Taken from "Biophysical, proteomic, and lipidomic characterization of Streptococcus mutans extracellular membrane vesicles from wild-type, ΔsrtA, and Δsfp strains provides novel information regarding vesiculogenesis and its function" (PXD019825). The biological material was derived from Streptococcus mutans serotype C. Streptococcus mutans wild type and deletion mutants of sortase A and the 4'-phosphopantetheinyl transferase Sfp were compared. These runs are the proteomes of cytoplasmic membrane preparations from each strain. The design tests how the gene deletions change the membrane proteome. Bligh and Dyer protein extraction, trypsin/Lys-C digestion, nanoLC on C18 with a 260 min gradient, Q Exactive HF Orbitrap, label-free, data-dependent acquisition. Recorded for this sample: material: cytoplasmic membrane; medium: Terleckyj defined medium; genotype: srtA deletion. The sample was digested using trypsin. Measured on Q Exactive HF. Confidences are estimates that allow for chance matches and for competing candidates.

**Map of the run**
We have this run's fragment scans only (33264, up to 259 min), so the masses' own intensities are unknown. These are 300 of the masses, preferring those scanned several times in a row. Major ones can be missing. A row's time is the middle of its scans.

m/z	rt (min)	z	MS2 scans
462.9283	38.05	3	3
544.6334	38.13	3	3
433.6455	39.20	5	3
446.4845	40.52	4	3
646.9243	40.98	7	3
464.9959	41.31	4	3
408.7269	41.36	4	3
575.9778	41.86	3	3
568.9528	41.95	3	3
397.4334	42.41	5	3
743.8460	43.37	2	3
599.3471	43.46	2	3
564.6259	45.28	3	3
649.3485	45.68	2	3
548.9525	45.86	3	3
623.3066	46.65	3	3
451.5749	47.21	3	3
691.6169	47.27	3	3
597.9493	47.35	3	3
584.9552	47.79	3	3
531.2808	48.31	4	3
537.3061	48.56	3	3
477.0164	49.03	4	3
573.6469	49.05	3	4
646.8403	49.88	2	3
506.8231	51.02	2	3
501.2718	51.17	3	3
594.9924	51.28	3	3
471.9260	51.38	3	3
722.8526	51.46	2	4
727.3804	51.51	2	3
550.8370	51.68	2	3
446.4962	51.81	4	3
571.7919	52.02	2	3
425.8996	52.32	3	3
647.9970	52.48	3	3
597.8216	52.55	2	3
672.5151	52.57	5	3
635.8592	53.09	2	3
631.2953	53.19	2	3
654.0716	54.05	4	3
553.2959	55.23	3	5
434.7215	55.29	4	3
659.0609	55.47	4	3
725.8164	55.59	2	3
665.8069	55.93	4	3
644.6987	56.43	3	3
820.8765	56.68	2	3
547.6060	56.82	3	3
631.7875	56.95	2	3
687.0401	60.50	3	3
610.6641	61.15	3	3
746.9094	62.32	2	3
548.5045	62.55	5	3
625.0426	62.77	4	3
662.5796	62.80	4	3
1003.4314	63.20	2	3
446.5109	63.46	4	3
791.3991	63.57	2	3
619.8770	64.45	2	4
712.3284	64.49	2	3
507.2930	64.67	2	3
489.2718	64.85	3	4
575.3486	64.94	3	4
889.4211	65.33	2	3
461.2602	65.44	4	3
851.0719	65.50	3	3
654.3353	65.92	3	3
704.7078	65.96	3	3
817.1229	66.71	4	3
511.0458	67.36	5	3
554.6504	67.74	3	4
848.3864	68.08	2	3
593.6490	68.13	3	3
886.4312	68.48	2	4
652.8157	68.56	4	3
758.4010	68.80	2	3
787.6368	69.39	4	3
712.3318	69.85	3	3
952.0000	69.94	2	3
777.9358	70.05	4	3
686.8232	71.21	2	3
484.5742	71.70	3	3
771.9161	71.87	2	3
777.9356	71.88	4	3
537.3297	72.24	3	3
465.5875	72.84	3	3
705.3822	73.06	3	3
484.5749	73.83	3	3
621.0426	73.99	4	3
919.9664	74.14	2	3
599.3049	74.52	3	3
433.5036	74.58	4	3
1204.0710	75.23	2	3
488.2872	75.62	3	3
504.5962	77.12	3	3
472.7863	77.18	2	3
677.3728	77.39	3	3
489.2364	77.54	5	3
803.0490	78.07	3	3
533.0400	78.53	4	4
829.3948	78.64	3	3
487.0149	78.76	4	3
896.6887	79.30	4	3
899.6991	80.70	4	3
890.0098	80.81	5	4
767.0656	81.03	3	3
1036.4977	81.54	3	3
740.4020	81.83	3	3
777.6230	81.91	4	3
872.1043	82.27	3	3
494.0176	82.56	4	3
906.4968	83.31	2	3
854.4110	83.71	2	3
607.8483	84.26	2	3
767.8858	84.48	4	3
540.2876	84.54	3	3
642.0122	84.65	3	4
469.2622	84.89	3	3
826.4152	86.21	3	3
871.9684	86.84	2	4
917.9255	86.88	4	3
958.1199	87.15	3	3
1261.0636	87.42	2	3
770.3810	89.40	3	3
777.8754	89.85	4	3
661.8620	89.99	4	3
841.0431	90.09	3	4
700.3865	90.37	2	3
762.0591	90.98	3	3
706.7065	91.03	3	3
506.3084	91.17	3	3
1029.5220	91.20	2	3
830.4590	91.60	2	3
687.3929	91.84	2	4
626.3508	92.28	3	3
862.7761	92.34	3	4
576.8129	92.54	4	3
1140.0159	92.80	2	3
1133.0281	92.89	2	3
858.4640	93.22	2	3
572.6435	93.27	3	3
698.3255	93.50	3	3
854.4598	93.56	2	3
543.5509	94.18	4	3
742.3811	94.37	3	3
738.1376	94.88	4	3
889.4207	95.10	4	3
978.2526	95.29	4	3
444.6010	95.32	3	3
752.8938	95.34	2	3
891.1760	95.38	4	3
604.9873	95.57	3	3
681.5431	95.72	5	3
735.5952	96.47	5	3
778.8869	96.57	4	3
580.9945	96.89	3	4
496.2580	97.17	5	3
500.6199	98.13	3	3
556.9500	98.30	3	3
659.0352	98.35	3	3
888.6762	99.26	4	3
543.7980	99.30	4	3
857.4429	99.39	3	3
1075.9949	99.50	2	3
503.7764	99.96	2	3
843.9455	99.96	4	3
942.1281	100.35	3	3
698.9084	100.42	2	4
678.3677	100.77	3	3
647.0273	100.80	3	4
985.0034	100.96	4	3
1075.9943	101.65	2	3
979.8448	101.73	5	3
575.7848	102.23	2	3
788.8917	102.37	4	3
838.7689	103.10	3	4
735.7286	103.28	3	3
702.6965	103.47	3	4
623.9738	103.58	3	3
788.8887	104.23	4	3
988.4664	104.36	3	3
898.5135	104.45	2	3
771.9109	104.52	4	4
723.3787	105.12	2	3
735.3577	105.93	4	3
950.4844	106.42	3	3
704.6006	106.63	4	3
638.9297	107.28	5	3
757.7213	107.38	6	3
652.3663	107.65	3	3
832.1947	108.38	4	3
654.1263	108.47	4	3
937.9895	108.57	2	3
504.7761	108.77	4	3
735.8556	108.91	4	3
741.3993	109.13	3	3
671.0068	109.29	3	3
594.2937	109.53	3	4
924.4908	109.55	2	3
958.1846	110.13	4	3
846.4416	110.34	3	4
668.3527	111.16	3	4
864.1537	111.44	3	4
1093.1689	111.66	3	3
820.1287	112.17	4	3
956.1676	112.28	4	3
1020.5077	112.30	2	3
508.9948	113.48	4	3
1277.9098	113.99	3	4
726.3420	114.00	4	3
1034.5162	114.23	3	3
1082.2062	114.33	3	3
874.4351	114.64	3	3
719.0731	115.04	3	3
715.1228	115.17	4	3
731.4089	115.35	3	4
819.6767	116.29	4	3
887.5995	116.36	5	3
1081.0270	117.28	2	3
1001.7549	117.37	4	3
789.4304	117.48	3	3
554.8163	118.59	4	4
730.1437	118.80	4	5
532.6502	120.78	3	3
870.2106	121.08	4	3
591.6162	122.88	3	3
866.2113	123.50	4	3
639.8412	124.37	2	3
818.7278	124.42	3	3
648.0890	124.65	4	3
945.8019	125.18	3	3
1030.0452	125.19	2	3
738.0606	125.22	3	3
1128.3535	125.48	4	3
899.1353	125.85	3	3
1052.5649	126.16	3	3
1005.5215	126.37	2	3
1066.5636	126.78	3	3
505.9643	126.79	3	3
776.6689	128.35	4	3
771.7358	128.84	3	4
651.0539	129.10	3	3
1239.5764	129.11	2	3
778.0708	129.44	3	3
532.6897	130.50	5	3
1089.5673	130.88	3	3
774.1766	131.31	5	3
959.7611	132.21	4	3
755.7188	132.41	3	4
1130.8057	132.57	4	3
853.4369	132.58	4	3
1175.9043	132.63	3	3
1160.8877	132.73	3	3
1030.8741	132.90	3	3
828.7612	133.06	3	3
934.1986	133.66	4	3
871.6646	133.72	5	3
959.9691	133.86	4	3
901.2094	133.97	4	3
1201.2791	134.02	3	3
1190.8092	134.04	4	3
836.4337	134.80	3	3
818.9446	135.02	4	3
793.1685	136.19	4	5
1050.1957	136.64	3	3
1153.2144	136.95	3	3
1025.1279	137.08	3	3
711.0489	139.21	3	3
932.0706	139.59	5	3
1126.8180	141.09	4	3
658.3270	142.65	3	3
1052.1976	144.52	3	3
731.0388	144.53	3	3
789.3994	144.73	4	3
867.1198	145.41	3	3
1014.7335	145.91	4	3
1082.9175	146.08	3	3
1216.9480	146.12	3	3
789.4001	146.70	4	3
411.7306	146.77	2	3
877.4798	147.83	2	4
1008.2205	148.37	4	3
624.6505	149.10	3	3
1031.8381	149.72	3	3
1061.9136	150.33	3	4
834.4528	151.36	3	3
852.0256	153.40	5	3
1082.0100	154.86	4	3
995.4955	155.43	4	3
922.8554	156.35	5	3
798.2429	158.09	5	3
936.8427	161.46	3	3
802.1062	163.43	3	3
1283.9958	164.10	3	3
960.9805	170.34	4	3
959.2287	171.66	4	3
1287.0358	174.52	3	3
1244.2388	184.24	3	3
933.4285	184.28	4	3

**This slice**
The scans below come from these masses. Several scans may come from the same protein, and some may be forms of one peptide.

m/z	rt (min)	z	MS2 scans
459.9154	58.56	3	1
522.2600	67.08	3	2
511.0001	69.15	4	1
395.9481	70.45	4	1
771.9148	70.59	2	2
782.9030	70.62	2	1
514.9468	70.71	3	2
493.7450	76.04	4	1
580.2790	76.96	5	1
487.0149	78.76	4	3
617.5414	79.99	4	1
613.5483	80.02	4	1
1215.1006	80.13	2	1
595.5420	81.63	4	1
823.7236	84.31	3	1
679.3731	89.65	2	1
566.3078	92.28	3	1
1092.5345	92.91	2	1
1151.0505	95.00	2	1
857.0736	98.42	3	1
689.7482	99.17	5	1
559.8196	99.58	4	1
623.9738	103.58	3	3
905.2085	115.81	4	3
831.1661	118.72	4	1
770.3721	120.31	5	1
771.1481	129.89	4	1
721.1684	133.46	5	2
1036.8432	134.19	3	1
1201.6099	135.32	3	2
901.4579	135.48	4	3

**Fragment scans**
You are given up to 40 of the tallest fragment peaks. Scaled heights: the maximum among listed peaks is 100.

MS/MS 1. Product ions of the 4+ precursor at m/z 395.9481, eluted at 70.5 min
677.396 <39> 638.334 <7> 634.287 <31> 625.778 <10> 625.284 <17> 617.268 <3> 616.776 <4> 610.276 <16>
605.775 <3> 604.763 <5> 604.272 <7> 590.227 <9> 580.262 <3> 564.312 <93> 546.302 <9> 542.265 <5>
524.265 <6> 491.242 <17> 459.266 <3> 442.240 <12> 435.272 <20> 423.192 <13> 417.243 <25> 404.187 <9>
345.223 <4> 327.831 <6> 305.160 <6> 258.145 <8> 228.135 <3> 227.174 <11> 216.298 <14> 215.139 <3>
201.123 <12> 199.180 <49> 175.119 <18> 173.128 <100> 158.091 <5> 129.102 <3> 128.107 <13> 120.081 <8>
Peptide: SIIGGGDSAAAAINLGR and a calcium ion in place of two protons (+37.947 Da), position not fixed by the fragments (confidence 0.40)
Source protein: Phosphoglycerate kinase (pgk, Q8DVV2), if the peptide is right
Ions assigned: 158.09 y1-NH3+; 173.13 a2+; 175.12 y1+; 201.12 b2+; 228.14 int IGG; 345.22 y3+; 442.24 y4-NH3+; 459.27 y4+; 605.78 y13++; 625.28 y14-H2O++; 625.78 y14-NH3++; 634.29 y14++

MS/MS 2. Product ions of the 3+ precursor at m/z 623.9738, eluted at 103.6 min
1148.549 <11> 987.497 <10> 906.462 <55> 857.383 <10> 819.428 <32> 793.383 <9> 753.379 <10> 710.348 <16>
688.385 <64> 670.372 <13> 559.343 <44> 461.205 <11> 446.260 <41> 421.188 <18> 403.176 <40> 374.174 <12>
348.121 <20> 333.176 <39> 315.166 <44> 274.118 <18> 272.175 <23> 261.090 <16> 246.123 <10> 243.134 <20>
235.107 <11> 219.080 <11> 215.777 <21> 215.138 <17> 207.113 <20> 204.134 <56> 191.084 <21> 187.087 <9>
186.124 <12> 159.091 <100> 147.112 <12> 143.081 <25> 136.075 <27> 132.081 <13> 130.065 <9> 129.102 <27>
Peptide: FSWISTGGGASMELLEGK (confidence 0.99)
Source protein: Phosphoglycerate kinase (pgk, Q8DVV2)
Ions assigned: 129.10 y1-H2O+; 147.11 y1+; 159.09 imm W; 186.12 y2-H2O+; 191.08 int SM-CO; 204.13 y2+; 207.11 a2+; 215.14 int EL-CO; 219.08 int SM; 235.11 b2+; 243.13 int EL; 246.12 int SW-CO; 261.09 int ME; 274.12 int SW; 315.17 y3-H2O+; 333.18 y3+; 348.12 int SME; 374.17 int MEL; 403.18 b3-H2O+; 421.19 b3+; 446.26 y4+; 461.21 int SMEL; 559.34 y5+; 670.37 y6-H2O+; 688.39 y6+; 819.43 y7+; 906.46 y8+; 1148.55 y12+

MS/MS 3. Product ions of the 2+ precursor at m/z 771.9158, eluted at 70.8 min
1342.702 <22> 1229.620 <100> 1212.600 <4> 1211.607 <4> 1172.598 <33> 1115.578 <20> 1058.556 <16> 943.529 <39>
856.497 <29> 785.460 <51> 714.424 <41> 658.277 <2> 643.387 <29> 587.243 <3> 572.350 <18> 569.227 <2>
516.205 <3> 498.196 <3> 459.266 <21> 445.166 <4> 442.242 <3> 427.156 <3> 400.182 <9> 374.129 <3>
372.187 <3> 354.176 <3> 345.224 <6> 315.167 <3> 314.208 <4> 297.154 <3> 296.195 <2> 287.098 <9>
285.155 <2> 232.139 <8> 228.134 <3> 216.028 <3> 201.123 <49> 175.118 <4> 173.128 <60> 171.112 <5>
Peptide: SIIGGGDSAAAAINLGR (confidence 0.99)
Source protein: Phosphoglycerate kinase (pgk, Q8DVV2)
Ions assigned: 171.11 int IG; 173.13 a2+; 175.12 y1+; 201.12 b2+; 228.13 int IN; 232.14 y2+; 285.16 int NLG; 287.10 int GGGD; 296.20 b3-H2O+; 314.21 b3+; 345.22 y3+; 442.24 y4-NH3+; 459.27 y4+; 572.35 y5+; 643.39 y6+; 714.42 y7+; 785.46 y8+; 856.50 y9+; 943.53 y10+; 1058.56 y11+; 1115.58 y12+; 1172.60 y13+; 1211.61 y14-H2O+; 1212.60 y14-NH3+; 1229.62 y14+; 1342.70 y15+

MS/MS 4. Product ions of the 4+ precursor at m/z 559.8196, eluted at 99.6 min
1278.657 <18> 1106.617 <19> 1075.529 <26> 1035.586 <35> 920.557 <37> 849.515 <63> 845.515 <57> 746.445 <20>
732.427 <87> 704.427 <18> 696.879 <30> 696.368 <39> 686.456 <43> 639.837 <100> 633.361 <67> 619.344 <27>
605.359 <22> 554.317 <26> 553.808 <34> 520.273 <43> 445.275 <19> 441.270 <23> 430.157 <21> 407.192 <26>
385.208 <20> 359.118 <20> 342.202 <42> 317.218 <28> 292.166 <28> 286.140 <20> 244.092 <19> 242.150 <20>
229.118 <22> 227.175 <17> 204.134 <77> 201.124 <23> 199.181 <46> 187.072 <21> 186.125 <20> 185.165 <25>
Peptide: YKDILVLLGDADAYKLQIGK (confidence 0.99)
Source protein: ATP-dependent helicase/deoxyribonuclease subunit B (rexB, Q8DT75)
Ions assigned: 186.13 y2-H2O+; 187.07 int DA; 199.18 int IL-CO; 201.12 int DI-CO; 204.13 y2+; 227.18 int IL; 229.12 int DI; 242.15 int LQ; 244.09 int GDA; 286.14 int LGD; 292.17 b2+; 317.22 y3+; 342.20 int DIL; 359.12 int GDAD; 407.19 b3+; 441.27 int DILV; 445.28 y4+; 520.27 b4+; 553.81 y10++; 633.36 b5+; 639.84 y12++; 686.46 y6+; 696.37 y13++; 732.43 b6+; 845.52 b7+; 849.52 y7+; 920.56 y8+; 1035.59 y9+; 1106.62 y10+; 1278.66 y12+

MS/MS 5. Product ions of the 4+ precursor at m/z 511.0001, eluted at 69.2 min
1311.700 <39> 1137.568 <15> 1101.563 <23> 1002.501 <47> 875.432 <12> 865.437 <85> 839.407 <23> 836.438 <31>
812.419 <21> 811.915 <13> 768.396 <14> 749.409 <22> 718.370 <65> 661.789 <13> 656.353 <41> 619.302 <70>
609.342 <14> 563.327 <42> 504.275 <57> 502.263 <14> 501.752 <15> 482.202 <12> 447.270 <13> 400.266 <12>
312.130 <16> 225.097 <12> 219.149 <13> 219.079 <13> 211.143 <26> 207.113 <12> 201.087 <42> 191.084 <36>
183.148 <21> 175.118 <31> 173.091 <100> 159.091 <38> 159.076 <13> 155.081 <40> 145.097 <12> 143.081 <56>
Peptide: AESMSSHPLVHFVDSLER (confidence 0.99)
Source protein: ATP-dependent helicase/deoxyribonuclease subunit B (rexB, Q8DT75)
Ions assigned: 173.09 a2+; 175.12 y1+; 183.15 int PL-CO; 191.08 int SM-CO; 201.09 b2+; 211.14 int PL; 219.08 int SM; 225.10 int SH; 312.13 int SSH; 447.27 int HPLV; 501.75 y8++; 504.28 y4+; 619.30 y5+; 656.35 y11++; 718.37 y6+; 768.40 y13++; 811.92 y14++; 812.42 y14++ M+1; 865.44 y7+; 1002.50 y8+; 1101.56 y9+; 1311.70 y11+

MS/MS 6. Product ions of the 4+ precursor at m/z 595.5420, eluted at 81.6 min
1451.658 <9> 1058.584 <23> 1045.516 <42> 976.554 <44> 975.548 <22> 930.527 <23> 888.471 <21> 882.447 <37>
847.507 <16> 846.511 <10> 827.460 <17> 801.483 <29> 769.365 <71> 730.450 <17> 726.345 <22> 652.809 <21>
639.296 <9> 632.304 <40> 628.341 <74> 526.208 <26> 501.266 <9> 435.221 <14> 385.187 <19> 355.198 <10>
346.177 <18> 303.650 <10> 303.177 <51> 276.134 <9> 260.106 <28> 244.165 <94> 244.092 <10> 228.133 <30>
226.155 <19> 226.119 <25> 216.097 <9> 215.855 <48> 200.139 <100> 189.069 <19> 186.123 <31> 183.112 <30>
Peptide: NLNETDKIFGAMYLHMQEPK (confidence 0.90)
Source protein: a variant or close relative of ATP-dependent helicase/deoxyribonuclease subunit B (rexB, Q8DT75)
Ions assigned: 200.14 a2+; 216.10 int NE-CO; 226.16 y2-H2O+; 228.13 b2+; 244.09 int NE; 244.17 y2+; 260.11 int MQ; 276.13 int FGA; 355.20 y3-H2O+; 385.19 y6++; 501.27 y4+; 526.21 int HMQE; 632.30 y5+; 652.81 y11++; 726.35 y12++; 769.37 y6+; 882.45 y7+; 1045.52 y8+

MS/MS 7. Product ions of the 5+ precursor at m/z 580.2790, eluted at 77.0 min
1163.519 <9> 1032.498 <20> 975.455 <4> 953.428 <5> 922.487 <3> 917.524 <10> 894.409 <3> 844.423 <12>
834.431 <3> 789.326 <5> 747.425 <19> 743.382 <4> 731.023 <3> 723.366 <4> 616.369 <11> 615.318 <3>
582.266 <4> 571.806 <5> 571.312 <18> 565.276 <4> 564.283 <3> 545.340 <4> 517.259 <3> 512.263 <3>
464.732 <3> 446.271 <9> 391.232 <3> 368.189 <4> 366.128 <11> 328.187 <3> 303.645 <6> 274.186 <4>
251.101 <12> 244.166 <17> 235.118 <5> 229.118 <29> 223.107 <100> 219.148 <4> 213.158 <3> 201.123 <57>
Peptide: SYDLVEPHSNKFVFAMGMTQSHFPK (confidence 0.90)
Source protein: a variant or close relative of ATP-dependent helicase/deoxyribonuclease subunit B (rexB, Q8DT75)
Ions assigned: 201.12 int DL-CO; 213.16 int LV; 223.11 a2+; 229.12 int DL; 235.12 int PH; 244.17 y2+; 251.10 b2+; 328.19 int DLV; 366.13 b3+; 391.23 y3+; 564.28 int PHSNK; 582.27 y10++; 615.32 y5+; 731.02 y19+++; 743.38 y6+; 844.42 y7+; 953.43 b17-NH3++; 975.46 y8+; 1032.50 y9+; 1163.52 y10+

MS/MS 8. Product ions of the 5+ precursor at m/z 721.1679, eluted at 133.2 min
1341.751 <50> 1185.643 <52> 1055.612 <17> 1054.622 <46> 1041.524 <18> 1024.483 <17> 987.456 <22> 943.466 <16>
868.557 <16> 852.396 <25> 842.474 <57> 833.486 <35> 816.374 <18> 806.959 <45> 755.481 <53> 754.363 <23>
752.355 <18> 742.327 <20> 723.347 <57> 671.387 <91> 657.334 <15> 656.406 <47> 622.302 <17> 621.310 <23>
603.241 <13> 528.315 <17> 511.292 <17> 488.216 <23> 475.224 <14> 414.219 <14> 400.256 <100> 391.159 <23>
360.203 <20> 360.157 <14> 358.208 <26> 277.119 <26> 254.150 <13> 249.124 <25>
Peptide: TVVWNGPMGVFENPDFQAGTIGVMDAIVKQPGVK (confidence 0.90)
Source protein: Phosphoglycerate kinase (pgk, Q8DVV2)
Ions assigned: 249.12 int FE-CO; 254.15 int PGV; 277.12 int FE; 360.16 int PDF; 391.16 int FEN; 400.26 y4+; 488.22 int FENP; 511.29 y5-NH3+; 528.32 y5+; 656.41 y6+; 657.33 b6+; 671.39 y13++; 755.48 y7+; 806.96 y16++; 833.49 y17-H2O++; 842.47 y17++; 868.56 y8+; 1024.48 b10-NH3+; 1041.52 b10+; 1054.62 y10+; 1185.64 y11+; 1341.75 y13+

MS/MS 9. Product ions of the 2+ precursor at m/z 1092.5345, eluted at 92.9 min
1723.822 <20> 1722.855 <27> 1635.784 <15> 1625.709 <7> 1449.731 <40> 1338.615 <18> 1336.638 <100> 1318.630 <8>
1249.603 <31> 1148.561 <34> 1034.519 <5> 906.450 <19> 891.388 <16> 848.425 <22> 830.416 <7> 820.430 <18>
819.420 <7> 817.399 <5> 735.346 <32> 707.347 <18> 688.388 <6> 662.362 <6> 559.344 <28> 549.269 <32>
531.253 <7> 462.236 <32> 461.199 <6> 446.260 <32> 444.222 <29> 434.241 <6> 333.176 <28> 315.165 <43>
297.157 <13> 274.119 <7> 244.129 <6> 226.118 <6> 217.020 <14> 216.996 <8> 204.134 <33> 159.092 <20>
Against scan 2, this peptide measures about 314.15 Da heavier. Recurring here: that scan's y2+, y3+, y4+, y5+, y6+, y7+, y8+ and y12+. Shifted by that mass: that scan's b2+ to 549.27 (b5+ here), b3+ to 735.35 (b6+ here).
Peptide: ADKFSWISTGGGASMELLEGK (confidence 0.99)
Source protein: Phosphoglycerate kinase (pgk, Q8DVV2)
Ions assigned: 159.09 imm W; 204.13 y2+; 244.13 int DK; 274.12 int SW; 297.16 b3-H2O+; 315.17 b3+; 333.18 y3+; 434.24 a4+; 444.22 b4-H2O+; 446.26 y4+; 462.24 b4+; 531.25 b5-H2O+; 549.27 b5+; 559.34 y5+; 688.39 y6+; 707.35 a6+; 735.35 b6+; 819.42 y7+; 820.43 a7+; 830.42 b7-H2O+; 848.43 b7+; 906.45 y8+; 1034.52 y10+; 1148.56 y12+; 1249.60 y13+; 1318.63 y14-H2O+; 1336.64 y14+; 1449.73 y15+; 1625.71 b16+; 1635.78 y16+; 1722.86 y17+

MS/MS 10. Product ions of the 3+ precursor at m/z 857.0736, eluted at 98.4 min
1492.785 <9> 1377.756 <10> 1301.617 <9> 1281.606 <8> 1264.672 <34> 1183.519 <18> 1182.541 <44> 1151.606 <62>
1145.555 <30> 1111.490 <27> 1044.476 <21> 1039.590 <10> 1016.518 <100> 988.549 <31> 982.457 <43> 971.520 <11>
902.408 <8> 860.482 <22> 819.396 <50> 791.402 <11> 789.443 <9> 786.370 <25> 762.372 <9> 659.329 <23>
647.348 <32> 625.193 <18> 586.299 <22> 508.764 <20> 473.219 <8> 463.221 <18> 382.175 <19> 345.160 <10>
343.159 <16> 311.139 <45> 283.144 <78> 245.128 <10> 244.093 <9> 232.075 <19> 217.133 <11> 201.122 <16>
Peptide: FYAWC[Carbamidomethyl]GYEDILYQANETAVKK (confidence 0.90)
Source protein: Tributyrin esterase (SMU_1443c, Q8DTB4)
Ions assigned: 283.14 a2+; 311.14 b2+; 382.18 b3+; 789.44 y7+; 860.48 y8+; 971.52 y9-NH3+; 988.55 y9+; 1151.61 y10+; 1264.67 y11+; 1377.76 y12+; 1492.79 y13+

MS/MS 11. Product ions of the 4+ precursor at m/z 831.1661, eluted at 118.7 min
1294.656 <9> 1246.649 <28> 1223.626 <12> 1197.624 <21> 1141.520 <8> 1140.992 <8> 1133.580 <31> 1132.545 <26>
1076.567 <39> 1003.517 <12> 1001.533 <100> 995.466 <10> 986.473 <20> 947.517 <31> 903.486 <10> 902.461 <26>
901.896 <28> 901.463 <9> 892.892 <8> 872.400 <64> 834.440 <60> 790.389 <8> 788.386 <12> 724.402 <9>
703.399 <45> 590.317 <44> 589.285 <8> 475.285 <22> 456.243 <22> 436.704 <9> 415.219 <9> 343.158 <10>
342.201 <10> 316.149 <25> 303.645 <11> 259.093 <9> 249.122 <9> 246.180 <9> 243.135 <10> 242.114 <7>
Peptide: unknown

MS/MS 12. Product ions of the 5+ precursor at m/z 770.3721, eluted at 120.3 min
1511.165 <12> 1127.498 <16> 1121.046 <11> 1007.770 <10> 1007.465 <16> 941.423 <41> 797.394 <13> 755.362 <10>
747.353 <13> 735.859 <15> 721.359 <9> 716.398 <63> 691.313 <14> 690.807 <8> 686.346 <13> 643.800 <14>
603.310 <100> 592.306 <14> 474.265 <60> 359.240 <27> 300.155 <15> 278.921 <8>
Peptide: AIDITNHEDSFHLVYNEDEESRYALGILEDIAR (confidence 0.60)
Source protein: ATP-dependent helicase/deoxyribonuclease subunit B (rexB, Q8DT75), if the peptide is right
Ions assigned: 300.16 b3+; 359.24 y3+; 474.27 y4+; 603.31 y5+; 690.81 b12++; 716.40 y6+; 747.35 b13++

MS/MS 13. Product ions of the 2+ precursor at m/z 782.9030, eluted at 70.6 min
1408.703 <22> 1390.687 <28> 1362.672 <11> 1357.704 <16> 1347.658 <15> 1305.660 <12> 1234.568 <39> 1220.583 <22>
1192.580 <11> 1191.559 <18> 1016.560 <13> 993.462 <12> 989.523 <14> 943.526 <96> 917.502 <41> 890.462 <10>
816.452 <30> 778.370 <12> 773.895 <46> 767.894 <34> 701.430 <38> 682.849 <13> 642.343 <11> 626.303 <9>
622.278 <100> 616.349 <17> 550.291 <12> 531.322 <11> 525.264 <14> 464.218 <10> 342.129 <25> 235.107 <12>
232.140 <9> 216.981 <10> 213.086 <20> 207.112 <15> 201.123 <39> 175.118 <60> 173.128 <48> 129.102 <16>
Peptide: SIIGGGDSAAAAINLGR with a sodium ion in place of a proton (+21.982 Da) (unlocalised) (confidence 0.35)
Source protein: Phosphoglycerate kinase (pgk, Q8DVV2), if the peptide is right
Ions assigned: 173.13 a2+; 175.12 y1+; 201.12 b2+; 232.14 y2+; 622.28 b7+; 626.30 y14++; 682.85 y15++; 773.90 precursor-H2O++; 943.53 y10+; 993.46 b12+; 1192.58 a14+; 1220.58 b14+; 1234.57 y14-NH3+; 1347.66 y15-NH3+; 1390.69 b16+

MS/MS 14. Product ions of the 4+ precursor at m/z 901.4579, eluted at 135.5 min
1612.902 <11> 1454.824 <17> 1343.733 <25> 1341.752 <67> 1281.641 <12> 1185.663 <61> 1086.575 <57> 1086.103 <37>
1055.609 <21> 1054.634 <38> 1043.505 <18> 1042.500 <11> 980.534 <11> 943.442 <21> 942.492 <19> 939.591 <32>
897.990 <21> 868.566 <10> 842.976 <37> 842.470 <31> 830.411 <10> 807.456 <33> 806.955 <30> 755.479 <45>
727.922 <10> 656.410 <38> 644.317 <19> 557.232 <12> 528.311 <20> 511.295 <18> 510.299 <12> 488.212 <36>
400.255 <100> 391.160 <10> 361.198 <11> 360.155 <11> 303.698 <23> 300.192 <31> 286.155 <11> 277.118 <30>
Peptide: TVVWN[Deamidated]GPMGVFENPDFQAGTIGVMDAIVKQPGVK (confidence 0.45); TVVWNGPMGVFENPDFQ[Deamidated]AGTIGVMDAIVKQPGVK (confidence 0.40)
Source protein: Phosphoglycerate kinase (pgk, Q8DVV2)
Ions assigned under the best match: 277.12 int FE; 286.16 int VW; 300.19 b3+; 360.16 int PDF; 391.16 int FEN; 400.26 y4+; 488.21 int FENP; 511.30 y5-NH3+; 528.31 y5+; 656.41 y6+; 727.92 y14++; 755.48 y7+; 806.96 y16++; 807.46 y16++ M+1; 842.47 y17++; 842.98 y17++ M+1; 868.57 y8+; 897.99 y18-NH3++; 939.59 y9+; 943.44 b9+; 1042.50 b10+; 1054.63 y10+; 1185.66 y11+; 1341.75 y13+; 1454.82 y14+; 1612.90 y16+

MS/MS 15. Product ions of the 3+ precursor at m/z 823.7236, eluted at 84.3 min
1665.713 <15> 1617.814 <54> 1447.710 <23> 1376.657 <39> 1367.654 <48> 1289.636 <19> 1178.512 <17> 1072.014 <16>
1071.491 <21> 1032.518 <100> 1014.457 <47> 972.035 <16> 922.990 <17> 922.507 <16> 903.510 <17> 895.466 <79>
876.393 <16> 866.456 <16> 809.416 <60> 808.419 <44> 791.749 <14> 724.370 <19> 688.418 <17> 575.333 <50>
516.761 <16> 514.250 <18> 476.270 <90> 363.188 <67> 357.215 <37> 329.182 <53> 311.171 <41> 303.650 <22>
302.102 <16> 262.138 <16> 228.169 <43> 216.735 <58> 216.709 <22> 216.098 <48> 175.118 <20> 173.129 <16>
Peptide: LSQLFESC[Carbamidomethyl]HDFSDSQLVLTDK (confidence 0.99)
Source protein: ATP-dependent helicase/deoxyribonuclease subunit B (rexB, Q8DT75)
Ions assigned: 173.13 a2+; 262.14 y2+; 311.17 b3-H2O+; 329.18 b3+; 363.19 y3+; 476.27 y4+; 575.33 y5+; 688.42 y6+; 876.39 y15++; 903.51 y8+; 1014.46 y17++; 1367.65 y12+

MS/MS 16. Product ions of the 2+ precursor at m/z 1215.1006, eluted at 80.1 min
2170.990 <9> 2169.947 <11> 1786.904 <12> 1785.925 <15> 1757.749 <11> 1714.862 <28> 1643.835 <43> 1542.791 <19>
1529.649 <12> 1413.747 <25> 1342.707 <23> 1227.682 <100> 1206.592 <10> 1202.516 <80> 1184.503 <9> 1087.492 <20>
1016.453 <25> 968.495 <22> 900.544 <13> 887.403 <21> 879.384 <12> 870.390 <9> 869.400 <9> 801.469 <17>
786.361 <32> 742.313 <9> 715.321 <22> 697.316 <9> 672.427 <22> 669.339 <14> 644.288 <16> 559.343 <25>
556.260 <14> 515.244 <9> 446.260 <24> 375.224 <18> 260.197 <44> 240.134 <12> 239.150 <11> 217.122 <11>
Peptide: KQEEEAATEADPTEVELLADIK (confidence 0.99)
Source protein: Large-conductance mechanosensitive channel (mscL, A0AAX1K4D4)
Ions assigned: 239.15 b2-H2O+; 240.13 b2-NH3+; 260.20 y2+; 375.22 y3+; 446.26 y4+; 515.24 b4+; 556.26 int PTEVE; 559.34 y5+; 644.29 b5+; 672.43 y6+; 697.32 b6-H2O+; 715.32 b6+; 786.36 b7+; 801.47 y7+; 869.40 b8-H2O+; 870.39 b8-NH3+; 879.38 b16++; 887.40 b8+; 900.54 y8+; 1016.45 b9+; 1087.49 b10+; 1184.50 b11-H2O+; 1202.52 b11+; 1206.59 precursor-NH3++; 1227.68 y11+; 1342.71 y12+; 1413.75 y13+; 1529.65 b14+; 1542.79 y14+; 1643.84 y15+; 1714.86 y16+; 1785.93 y17+

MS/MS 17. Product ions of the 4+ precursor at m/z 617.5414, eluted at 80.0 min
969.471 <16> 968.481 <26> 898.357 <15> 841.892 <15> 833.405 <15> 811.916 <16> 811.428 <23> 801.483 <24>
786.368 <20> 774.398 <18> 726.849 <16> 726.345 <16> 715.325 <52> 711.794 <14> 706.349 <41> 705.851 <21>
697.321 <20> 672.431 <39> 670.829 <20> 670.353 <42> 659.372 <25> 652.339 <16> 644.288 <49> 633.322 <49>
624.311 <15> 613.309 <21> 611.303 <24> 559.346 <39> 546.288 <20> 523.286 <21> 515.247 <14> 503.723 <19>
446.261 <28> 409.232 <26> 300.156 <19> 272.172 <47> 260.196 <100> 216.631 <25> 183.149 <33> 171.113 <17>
Relative to scan 16, the neutral mass is about 37.95 Da heavier. The peaks in common include that scan's b5+, b6+, b7+, y2+, y4+, y5+, y6+ and y7+. Moved by the same mass, divided by the ion's charge: that scan's b16++ to 898.36.
Peptide: KQEEEAATEADPTEVELLADIK with a calcium ion in place of two protons (+37.947 Da) (unlocalised) (confidence 0.90)
Source protein: Large-conductance mechanosensitive channel (mscL, A0AAX1K4D4)
Ions assigned: 260.20 y2+; 300.16 int LAD; 446.26 y4+; 515.25 b4+; 559.35 y5+; 624.31 y11-H2O++; 633.32 y11++; 644.29 b5+; 672.43 y6+; 697.32 b6-H2O+; 715.33 b6+; 726.35 y13++; 726.85 y13++ M+1; 786.37 b7+; 801.48 y7+; 898.36 b16++

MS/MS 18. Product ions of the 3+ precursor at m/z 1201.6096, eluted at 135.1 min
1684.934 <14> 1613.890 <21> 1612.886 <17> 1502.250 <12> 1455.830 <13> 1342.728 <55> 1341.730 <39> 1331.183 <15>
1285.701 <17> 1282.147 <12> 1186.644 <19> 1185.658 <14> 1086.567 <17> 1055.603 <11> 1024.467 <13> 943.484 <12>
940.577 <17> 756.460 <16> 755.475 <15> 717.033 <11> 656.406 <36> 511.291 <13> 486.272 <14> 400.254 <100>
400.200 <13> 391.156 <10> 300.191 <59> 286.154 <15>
Relative to scan 8, the neutral mass is about 1.00 Da heavier. Shared peaks include that scan's y4+. Moved by the same mass: scan 8's y10+ to 1055.60, y11+ to 1186.64, y13+ to 1342.73.
Peptide: TVVWNGPMGVFENPDFQAGTIGVMDAIVKQ[Deamidated]PGVK (confidence 0.60)
Source protein: Phosphoglycerate kinase (pgk, Q8DVV2), if the peptide is right
Ions assigned: 286.15 int VW; 300.19 b3+; 400.20 int VWN; 400.25 y4+; 486.27 b4+; 756.46 y7+; 940.58 y9+; 1055.60 y10+; 1086.57 y21++; 1186.64 y11+; 1285.70 y12+; 1331.18 y25++; 1342.73 y13+; 1455.83 y14+; 1502.25 y29++; 1613.89 y16+; 1684.93 y17+

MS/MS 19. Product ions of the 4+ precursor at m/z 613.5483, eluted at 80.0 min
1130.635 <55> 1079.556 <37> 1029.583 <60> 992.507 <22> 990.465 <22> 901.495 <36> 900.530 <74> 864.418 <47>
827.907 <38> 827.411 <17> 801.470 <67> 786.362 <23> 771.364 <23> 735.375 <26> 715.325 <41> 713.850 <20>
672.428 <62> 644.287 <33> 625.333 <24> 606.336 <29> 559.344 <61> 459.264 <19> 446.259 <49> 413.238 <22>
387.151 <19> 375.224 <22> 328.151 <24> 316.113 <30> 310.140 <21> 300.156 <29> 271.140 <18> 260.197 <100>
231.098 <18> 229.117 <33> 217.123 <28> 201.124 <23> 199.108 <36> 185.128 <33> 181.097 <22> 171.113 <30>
Compared with scan 16, this peptide measures about 21.98 Da heavier. Recurring here: that scan's b7+, y2+, y3+, y4+, y5+, y6+, y7+ and y8+.
Peptide: KQEEEAATEADPTEVELLADIK with a sodium ion in place of a proton (+21.982 Da); the site is not settled (confidence 0.90)
Source protein: Large-conductance mechanosensitive channel (mscL, A0AAX1K4D4)
Ions assigned: 171.11 int PT-CO; 181.10 int PT-H2O; 185.13 int LA; 199.11 int PT; 201.12 int EV-CO; 229.12 int EV; 231.10 int TE; 260.20 y2+; 300.16 int LAD; 310.14 int PTE-H2O; 328.15 int PTE; 375.22 y3+; 387.15 int QEE; 413.24 int LLAD; 446.26 y4+; 559.34 y5+; 644.29 b5+; 672.43 y6+; 715.33 b6+; 786.36 b7+; 801.47 y7+; 900.53 y8+; 1029.58 y9+; 1130.64 y10+

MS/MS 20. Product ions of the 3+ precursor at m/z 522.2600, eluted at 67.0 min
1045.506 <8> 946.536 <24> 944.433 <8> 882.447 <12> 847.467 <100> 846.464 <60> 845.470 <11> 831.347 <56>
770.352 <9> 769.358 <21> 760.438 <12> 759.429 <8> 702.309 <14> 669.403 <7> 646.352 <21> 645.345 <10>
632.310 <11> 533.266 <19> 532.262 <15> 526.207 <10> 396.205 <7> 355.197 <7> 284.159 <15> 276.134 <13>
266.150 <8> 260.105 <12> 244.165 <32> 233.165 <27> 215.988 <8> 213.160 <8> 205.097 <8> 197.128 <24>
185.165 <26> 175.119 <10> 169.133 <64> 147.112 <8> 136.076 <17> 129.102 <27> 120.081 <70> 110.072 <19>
Against scan 6, this peptide measures about 814.38 Da lighter. The peaks in common include that scan's y2+, y5+, y6+, y7+ and y8+.
Peptide: IFGAMYLHMQEPK (confidence 0.99)
Source protein: ATP-dependent helicase/deoxyribonuclease subunit B (rexB, Q8DT75)
Ions assigned: 110.07 imm H; 120.08 imm F; 129.10 y1-H2O+; 136.08 imm Y; 147.11 y1+; 233.17 a2+; 244.17 y2+; 260.11 int GAM; 276.13 int FGA; 355.20 y3-H2O+; 526.21 int HMQE; 632.31 y5+; 769.36 y6+; 882.45 y7+; 1045.51 y8+

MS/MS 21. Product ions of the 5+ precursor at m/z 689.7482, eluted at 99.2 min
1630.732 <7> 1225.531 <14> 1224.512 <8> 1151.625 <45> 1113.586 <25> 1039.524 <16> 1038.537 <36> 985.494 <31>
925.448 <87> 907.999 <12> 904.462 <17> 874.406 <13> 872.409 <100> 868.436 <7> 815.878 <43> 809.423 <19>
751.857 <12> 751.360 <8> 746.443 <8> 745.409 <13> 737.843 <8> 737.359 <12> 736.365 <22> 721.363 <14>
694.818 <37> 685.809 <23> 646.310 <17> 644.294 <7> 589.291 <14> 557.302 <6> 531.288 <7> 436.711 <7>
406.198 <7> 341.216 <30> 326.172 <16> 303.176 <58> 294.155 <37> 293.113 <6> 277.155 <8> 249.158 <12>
Peptide: no confident match
A peptide near this m/z would explain some peaks: VGHIGMYRDEETLEPVEYLVKLPEDIDQR (5+), giving 294.16 b3+; 303.18 y2+; 531.29 y4+; 872.41 y7+; 985.49 y8+; 1113.59 y9+

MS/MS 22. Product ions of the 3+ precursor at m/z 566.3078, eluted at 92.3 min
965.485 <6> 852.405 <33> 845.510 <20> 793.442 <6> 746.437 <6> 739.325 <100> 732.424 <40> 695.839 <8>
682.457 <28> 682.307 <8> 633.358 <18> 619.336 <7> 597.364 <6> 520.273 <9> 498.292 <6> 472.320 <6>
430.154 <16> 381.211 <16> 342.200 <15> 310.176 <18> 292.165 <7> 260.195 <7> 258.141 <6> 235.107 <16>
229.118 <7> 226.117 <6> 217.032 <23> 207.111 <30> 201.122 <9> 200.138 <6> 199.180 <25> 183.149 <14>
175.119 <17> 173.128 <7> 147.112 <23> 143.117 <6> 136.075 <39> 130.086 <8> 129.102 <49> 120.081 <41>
Against scan 4, the neutral mass is about 539.35 Da lighter. Shared peaks include scan 4's b2+, b4+, b5+, b6+ and b7+. Shifted by that mass: scan 4's y6+ to 147.11 (y1+ here), y7+ to 310.18 (y2+ here), y8+ to 381.21 (y3+ here), y12+ to 739.33 (y7+ here).
Peptide: YKDILVLLGDADAYK (confidence 0.99)
Source protein: ATP-dependent helicase/deoxyribonuclease subunit B (rexB, Q8DT75)
Ions assigned: 129.10 y1-H2O+; 130.09 y1-NH3+; 136.08 imm Y; 147.11 y1+; 201.12 int DI-CO; 207.11 int AY-CO; 229.12 int DI; 235.11 int AY; 292.17 b2+; 310.18 y2+; 342.20 int DIL; 381.21 y3+; 520.27 b4+; 633.36 b5+; 682.31 y6+; 732.42 b6+; 739.33 y7+; 845.51 b7+; 852.41 y8+; 965.49 y9+

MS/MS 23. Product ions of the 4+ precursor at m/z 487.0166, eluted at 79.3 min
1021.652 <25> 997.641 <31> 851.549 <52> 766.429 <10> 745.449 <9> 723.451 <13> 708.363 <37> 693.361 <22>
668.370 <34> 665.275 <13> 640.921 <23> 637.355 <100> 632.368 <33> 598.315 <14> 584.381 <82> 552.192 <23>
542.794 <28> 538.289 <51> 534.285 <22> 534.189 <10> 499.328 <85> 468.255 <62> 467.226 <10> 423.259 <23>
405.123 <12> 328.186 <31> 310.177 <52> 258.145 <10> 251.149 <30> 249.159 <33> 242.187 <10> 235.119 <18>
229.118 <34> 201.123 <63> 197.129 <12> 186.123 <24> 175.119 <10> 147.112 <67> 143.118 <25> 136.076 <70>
Peptide: LKQDAHFINQLVDLYK (confidence 0.90)
Source protein: ATP-dependent helicase/deoxyribonuclease subunit B (rexB, Q8DT75)
Ions assigned: 136.08 imm Y; 147.11 y1+; 242.19 b2+; 310.18 y2+; 328.19 int LVD; 423.26 y3+; 468.26 b8-H2O++; 534.29 b9++; 538.29 y4+; 598.32 b10++; 637.36 y5+; 693.36 b6+

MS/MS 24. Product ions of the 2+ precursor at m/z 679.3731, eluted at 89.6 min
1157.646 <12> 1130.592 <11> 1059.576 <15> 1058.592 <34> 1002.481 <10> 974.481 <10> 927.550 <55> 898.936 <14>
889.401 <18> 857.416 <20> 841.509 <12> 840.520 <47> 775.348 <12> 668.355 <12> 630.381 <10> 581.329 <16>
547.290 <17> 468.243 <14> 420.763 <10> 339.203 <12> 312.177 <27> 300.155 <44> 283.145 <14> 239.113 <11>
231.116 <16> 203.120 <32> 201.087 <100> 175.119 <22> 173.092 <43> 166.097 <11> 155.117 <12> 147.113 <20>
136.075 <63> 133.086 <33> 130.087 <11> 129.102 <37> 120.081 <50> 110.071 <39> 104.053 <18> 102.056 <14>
Peptide: AEVMSPLQELIK (confidence 0.99)
Source protein: ATP-dependent helicase/deoxyribonuclease subunit B (rexB, Q8DT75)
Ions assigned: 102.06 imm E; 104.05 imm M; 129.10 y1-H2O+; 130.09 y1-NH3+; 147.11 y1+; 173.09 a2+; 201.09 b2+; 203.12 int VM-CO; 231.12 int VM; 300.16 b3+; 339.20 int PLQ; 420.76 y7++; 468.24 int PLQE; 581.33 int PLQEL; 630.38 y5+; 840.52 y7+; 927.55 y8+; 1058.59 y9+

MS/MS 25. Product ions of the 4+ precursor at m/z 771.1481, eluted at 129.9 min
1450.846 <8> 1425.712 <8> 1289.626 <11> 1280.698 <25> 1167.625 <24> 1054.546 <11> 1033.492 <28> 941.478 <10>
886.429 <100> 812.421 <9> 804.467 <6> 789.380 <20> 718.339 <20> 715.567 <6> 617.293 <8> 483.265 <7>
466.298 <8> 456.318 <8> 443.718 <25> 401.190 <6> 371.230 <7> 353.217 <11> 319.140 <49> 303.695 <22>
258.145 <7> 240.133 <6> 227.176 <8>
Peptide: NEQVWKTFTVILEQFHTIFGQEKMK (confidence 0.30)
Source protein: ATP-dependent helicase/deoxyribonuclease subunit B (rexB, Q8DT75), if the peptide is right
Ions assigned: 443.72 b7++; 886.43 b7+; 1033.49 b8+
Probable second peptide in the scan: NGFVMGEGAAVLILESLEHAQK (3+), giving 319.14 b3+; 483.27 y4+; 812.42 y7+; 1054.55 y9+

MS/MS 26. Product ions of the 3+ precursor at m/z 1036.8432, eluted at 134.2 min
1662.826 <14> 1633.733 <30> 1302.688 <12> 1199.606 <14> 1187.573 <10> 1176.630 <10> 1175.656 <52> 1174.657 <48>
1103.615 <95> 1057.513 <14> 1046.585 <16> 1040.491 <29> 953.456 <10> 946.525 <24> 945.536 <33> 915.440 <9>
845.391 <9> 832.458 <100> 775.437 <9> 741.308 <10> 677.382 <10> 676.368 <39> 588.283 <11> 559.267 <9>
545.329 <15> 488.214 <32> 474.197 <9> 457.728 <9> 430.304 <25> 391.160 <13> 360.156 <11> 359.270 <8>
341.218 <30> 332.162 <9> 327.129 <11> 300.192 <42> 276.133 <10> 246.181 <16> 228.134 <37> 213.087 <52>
Peptide: TVVWNGPM[Oxidation]GVFENPDFQAGTIGVMDAIVK (confidence 0.99)
Source protein: Phosphoglycerate kinase (pgk, Q8DVV2)
Ions assigned: 213.09 int PD; 246.18 y2+; 276.13 int FQ; 300.19 b3+; 327.13 int NPD; 359.27 y3+; 360.16 int PDF; 391.16 int FEN; 430.30 y4+; 474.20 int NPDF; 488.21 int FENP; 545.33 y5+; 676.37 y6+; 775.44 y7+; 832.46 y8+; 945.54 y9+; 1040.49 b10-NH3+; 1046.59 y10+; 1057.51 b10+; 1103.62 y11+; 1174.66 y12+; 1175.66 y12+ M+1

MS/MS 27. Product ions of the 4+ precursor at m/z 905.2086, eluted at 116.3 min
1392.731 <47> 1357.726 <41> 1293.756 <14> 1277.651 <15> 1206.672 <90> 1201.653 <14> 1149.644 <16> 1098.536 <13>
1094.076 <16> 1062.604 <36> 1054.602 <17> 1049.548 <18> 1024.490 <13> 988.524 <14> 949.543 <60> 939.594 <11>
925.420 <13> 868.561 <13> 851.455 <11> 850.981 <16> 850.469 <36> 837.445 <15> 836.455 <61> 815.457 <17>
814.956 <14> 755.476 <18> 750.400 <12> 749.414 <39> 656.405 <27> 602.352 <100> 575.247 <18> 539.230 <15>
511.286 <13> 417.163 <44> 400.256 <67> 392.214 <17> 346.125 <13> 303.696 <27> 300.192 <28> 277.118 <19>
Compared with scan 8, the neutral mass is about 16.00 Da heavier. Recurring here: scan 8's y4+, y6+, y7+ and y8+. Shifted by that mass, divided by the ion's charge: scan 8's y11+ to 1201.65, y13+ to 1357.73, y16++ to 814.96, y17++ to 850.47.
Peptide: TVVWNGPMGVFENPDFQAGTIGVM[Oxidation]DAIVKQPGVK (confidence 0.90)
Source protein: Phosphoglycerate kinase (pgk, Q8DVV2)
Ions assigned: 300.19 b3+; 400.26 y4+; 511.29 y5-NH3+; 656.41 y6+; 755.48 y7+; 814.96 y16++; 815.46 y16++ M+1; 850.47 y17++; 868.56 y8+; 925.42 b9-NH3+; 939.59 y9+; 1024.49 b10-NH3+; 1094.08 y21++; 1201.65 y11+; 1293.76 y13-CH4SO+; 1357.73 y13+

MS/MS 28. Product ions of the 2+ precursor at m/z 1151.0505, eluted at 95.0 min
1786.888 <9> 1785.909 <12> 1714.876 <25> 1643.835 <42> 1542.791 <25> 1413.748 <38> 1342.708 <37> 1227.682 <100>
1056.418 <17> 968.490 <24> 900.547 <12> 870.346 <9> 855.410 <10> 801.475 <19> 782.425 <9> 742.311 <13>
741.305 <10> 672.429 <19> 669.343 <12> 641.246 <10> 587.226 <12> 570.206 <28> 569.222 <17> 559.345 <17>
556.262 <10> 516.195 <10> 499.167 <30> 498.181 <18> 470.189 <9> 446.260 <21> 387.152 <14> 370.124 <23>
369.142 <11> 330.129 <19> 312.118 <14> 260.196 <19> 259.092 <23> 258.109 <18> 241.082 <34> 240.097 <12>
Compared with scan 16, this peptide measures about 128.10 Da lighter. The peaks in common include scan 16's y8+, y11+, y12+, y13+, y14+, y15+, y16+ and y17+. Moved by the same mass: that scan's b4+ to 387.15 (b3+ here), b5+ to 516.20 (b4+ here), b6+ to 587.23 (b5+ here).
Peptide: QEEEAATEADPTEVELLADIK (confidence 0.99)
Source protein: Large-conductance mechanosensitive channel (mscL, A0AAX1K4D4)
Ions assigned: 240.10 b2-H2O+; 241.08 b2-NH3+; 258.11 b2+; 259.09 int EE; 260.20 y2+; 312.12 int EEA-H2O; 330.13 int EEA; 369.14 b3-H2O+; 370.12 b3-NH3+; 387.15 b3+; 446.26 y4+; 498.18 b4-H2O+; 499.17 b4-NH3+; 516.20 b4+; 556.26 int PTEVE; 559.35 y5+; 569.22 b5-H2O+; 570.21 b5-NH3+; 587.23 b5+; 641.25 b6-NH3+; 669.34 int PTEVEL; 672.43 y6+; 741.31 b7-H2O+; 801.48 y7+; 870.35 b8-H2O+; 900.55 y8+; 1056.42 b10-H2O+; 1227.68 y11+; 1342.71 y12+; 1413.75 y13+; 1542.79 y14+; 1643.84 y15+; 1714.88 y16+; 1785.91 y17+

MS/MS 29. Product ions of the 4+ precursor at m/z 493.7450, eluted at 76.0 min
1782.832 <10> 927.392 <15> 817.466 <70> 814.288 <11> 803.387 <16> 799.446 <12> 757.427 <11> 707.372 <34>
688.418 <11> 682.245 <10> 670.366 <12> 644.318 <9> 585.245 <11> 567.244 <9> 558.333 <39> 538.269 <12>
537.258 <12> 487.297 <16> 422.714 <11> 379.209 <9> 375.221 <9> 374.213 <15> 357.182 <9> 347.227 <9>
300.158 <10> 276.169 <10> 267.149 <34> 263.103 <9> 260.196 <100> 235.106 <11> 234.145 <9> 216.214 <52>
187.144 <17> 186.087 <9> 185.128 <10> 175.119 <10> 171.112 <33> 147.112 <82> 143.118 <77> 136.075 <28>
Peptide: FFKDFTLDNHGQFDLK (confidence 0.99)
Source protein: ATP-dependent helicase/deoxyribonuclease subunit B (rexB, Q8DT75)
Ions assigned: 147.11 y1+; 260.20 y2+; 267.15 a2+; 375.22 y3+; 422.71 y7++; 537.26 y9++; 538.27 b4+; 644.32 y11++; 707.37 y6+
Probable second peptide in the scan: FGQGMSLAQALQAR (3+), giving 175.12 y1+; 374.21 y3+; 487.30 y4+; 558.33 y5+; 757.43 y7+

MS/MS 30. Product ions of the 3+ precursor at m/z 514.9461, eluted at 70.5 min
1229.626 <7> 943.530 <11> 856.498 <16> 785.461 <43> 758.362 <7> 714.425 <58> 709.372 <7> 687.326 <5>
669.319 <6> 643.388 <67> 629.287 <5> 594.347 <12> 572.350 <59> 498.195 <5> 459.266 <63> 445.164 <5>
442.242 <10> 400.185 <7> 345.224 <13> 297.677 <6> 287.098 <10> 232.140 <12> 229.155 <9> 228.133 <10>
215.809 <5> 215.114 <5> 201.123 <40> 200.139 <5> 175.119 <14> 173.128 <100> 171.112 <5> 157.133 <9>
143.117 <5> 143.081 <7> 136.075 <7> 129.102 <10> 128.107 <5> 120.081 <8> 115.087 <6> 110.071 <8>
The same neutral mass as scan 3, at another charge and at about the same time. Recurring here: that scan's y4+, y5+, y6+, y7+, y8+, y9+, y10+ and y14+.
Peptide: SIIGGGDSAAAAINLGR (confidence 0.99)
Source protein: Phosphoglycerate kinase (pgk, Q8DVV2)
Ions assigned: 115.09 int AA-CO; 143.08 int AA; 143.12 int IG-CO; 171.11 int IG; 173.13 a2+; 175.12 y1+; 200.14 int IN-CO; 201.12 b2+; 215.11 y2-NH3+; 228.13 int IN; 232.14 y2+; 287.10 int GGGD; 345.22 y3+; 442.24 y4-NH3+; 459.27 y4+; 572.35 y5+; 643.39 y6+; 669.32 b8-H2O+; 687.33 b8+; 714.43 y7+; 758.36 b9+; 785.46 y8+; 856.50 y9+; 943.53 y10+; 1229.63 y14+

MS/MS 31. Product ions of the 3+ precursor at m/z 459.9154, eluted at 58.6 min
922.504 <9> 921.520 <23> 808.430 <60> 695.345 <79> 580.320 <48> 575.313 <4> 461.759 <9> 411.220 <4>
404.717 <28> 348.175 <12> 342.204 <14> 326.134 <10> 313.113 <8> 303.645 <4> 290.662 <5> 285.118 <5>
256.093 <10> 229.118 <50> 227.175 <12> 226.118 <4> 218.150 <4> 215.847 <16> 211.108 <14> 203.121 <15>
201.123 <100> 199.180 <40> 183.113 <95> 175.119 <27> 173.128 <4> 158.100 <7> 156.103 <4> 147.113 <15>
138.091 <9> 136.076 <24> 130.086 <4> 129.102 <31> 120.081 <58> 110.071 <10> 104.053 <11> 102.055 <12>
Peptide: EVDLLLDYNKR (confidence 0.99)
Source protein: ATP-dependent helicase/deoxyribonuclease subunit B (rexB, Q8DT75)
Ions assigned: 102.06 a1+; 136.08 imm Y; 175.12 y1+; 199.18 int LL-CO; 201.12 a2+; 211.11 b2-H2O+; 227.18 int LL; 229.12 b2+; 290.66 y4++; 326.13 b3-H2O+; 342.20 int DLL; 348.18 y5++; 404.72 y6++; 575.31 y9++; 580.32 y4+; 695.35 y5+; 808.43 y6+; 921.52 y7+

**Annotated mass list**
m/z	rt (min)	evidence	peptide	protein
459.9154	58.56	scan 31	EVDLLLDYNKR	rexB
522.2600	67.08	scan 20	IFGAMYLHMQEPK	rexB
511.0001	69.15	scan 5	AESMSSHPLVHFVDSLER	rexB
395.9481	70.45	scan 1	SIIGGGDSAAAAINLGR + a calcium ion in place of two protons (+37.947 Da) (site open) (only a guess)	pgk, if the peptide is right
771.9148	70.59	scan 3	SIIGGGDSAAAAINLGR	pgk
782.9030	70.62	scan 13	SIIGGGDSAAAAINLGR with a sodium ion in place of a proton (+21.982 Da); the site is not settled (only a guess)	pgk, if the peptide is right
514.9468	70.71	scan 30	SIIGGGDSAAAAINLGR	pgk
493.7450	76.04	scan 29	FFKDFTLDNHGQFDLK	rexB
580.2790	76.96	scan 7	SYDLVEPHSNKFVFAMGMTQSHFPK	a variant or close relative of rexB
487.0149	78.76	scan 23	LKQDAHFINQLVDLYK	rexB
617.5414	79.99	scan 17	KQEEEAATEADPTEVELLADIK with a calcium ion in place of two protons (+37.947 Da); the site is not settled	mscL
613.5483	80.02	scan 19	KQEEEAATEADPTEVELLADIK plus a sodium ion in place of a proton (+21.982 Da), site not determined	mscL
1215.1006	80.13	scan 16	KQEEEAATEADPTEVELLADIK	mscL
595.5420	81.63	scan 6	NLNETDKIFGAMYLHMQEPK	a variant or close relative of rexB
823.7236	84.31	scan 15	LSQLFESC[Carbamidomethyl]HDFSDSQLVLTDK	rexB
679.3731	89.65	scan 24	AEVMSPLQELIK	rexB
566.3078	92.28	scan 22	YKDILVLLGDADAYK	rexB
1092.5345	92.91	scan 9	ADKFSWISTGGGASMELLEGK	pgk
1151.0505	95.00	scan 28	QEEEAATEADPTEVELLADIK	mscL
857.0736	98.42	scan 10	FYAWC[Carbamidomethyl]GYEDILYQANETAVKK	Tributyrin esterase (Q8DTB4)
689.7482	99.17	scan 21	unknown	-
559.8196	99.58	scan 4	YKDILVLLGDADAYKLQIGK	rexB
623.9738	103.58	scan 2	FSWISTGGGASMELLEGK	pgk
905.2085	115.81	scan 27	TVVWNGPMGVFENPDFQAGTIGVM[Oxidation]DAIVKQPGVK	pgk
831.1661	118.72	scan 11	unknown	-
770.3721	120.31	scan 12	AIDITNHEDSFHLVYNEDEESRYALGILEDIAR (uncertain)	rexB, if the peptide is right
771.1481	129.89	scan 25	NEQVWKTFTVILEQFHTIFGQEKMK (only a guess)	rexB, if the peptide is right
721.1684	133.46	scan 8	TVVWNGPMGVFENPDFQAGTIGVMDAIVKQPGVK	pgk
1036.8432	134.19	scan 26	TVVWNGPM[Oxidation]GVFENPDFQAGTIGVMDAIVK	pgk
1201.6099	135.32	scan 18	TVVWNGPMGVFENPDFQAGTIGVMDAIVKQ[Deamidated]PGVK (uncertain)	pgk, if the peptide is right
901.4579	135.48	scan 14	TVVWN[Deamidated]GPMGVFENPDFQAGTIGVMDAIVKQPGVK (site uncertain)	pgk

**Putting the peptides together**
- Scans 2, 3, 8, 9, 14, 26, 27 and 30: 5 peptides of Phosphoglycerate kinase (pgk, Q8DVV2). These scans cover residues 316-387 of its 398 residues. Scans 1, 13 and 18 may belong here too.
- Scans 4, 5, 6, 7, 15, 20, 22, 23, 24, 29 and 31: 11 peptides of ATP-dependent helicase/deoxyribonuclease subunit B (rexB, Q8DT75) or of its close relatives. Scans 12 and 25 may belong here too.
- Scans 16, 17, 19 and 28: 2 peptides of Large-conductance mechanosensitive channel (mscL, A0AAX1K4D4). These scans cover residues 99-120 of its 127 residues.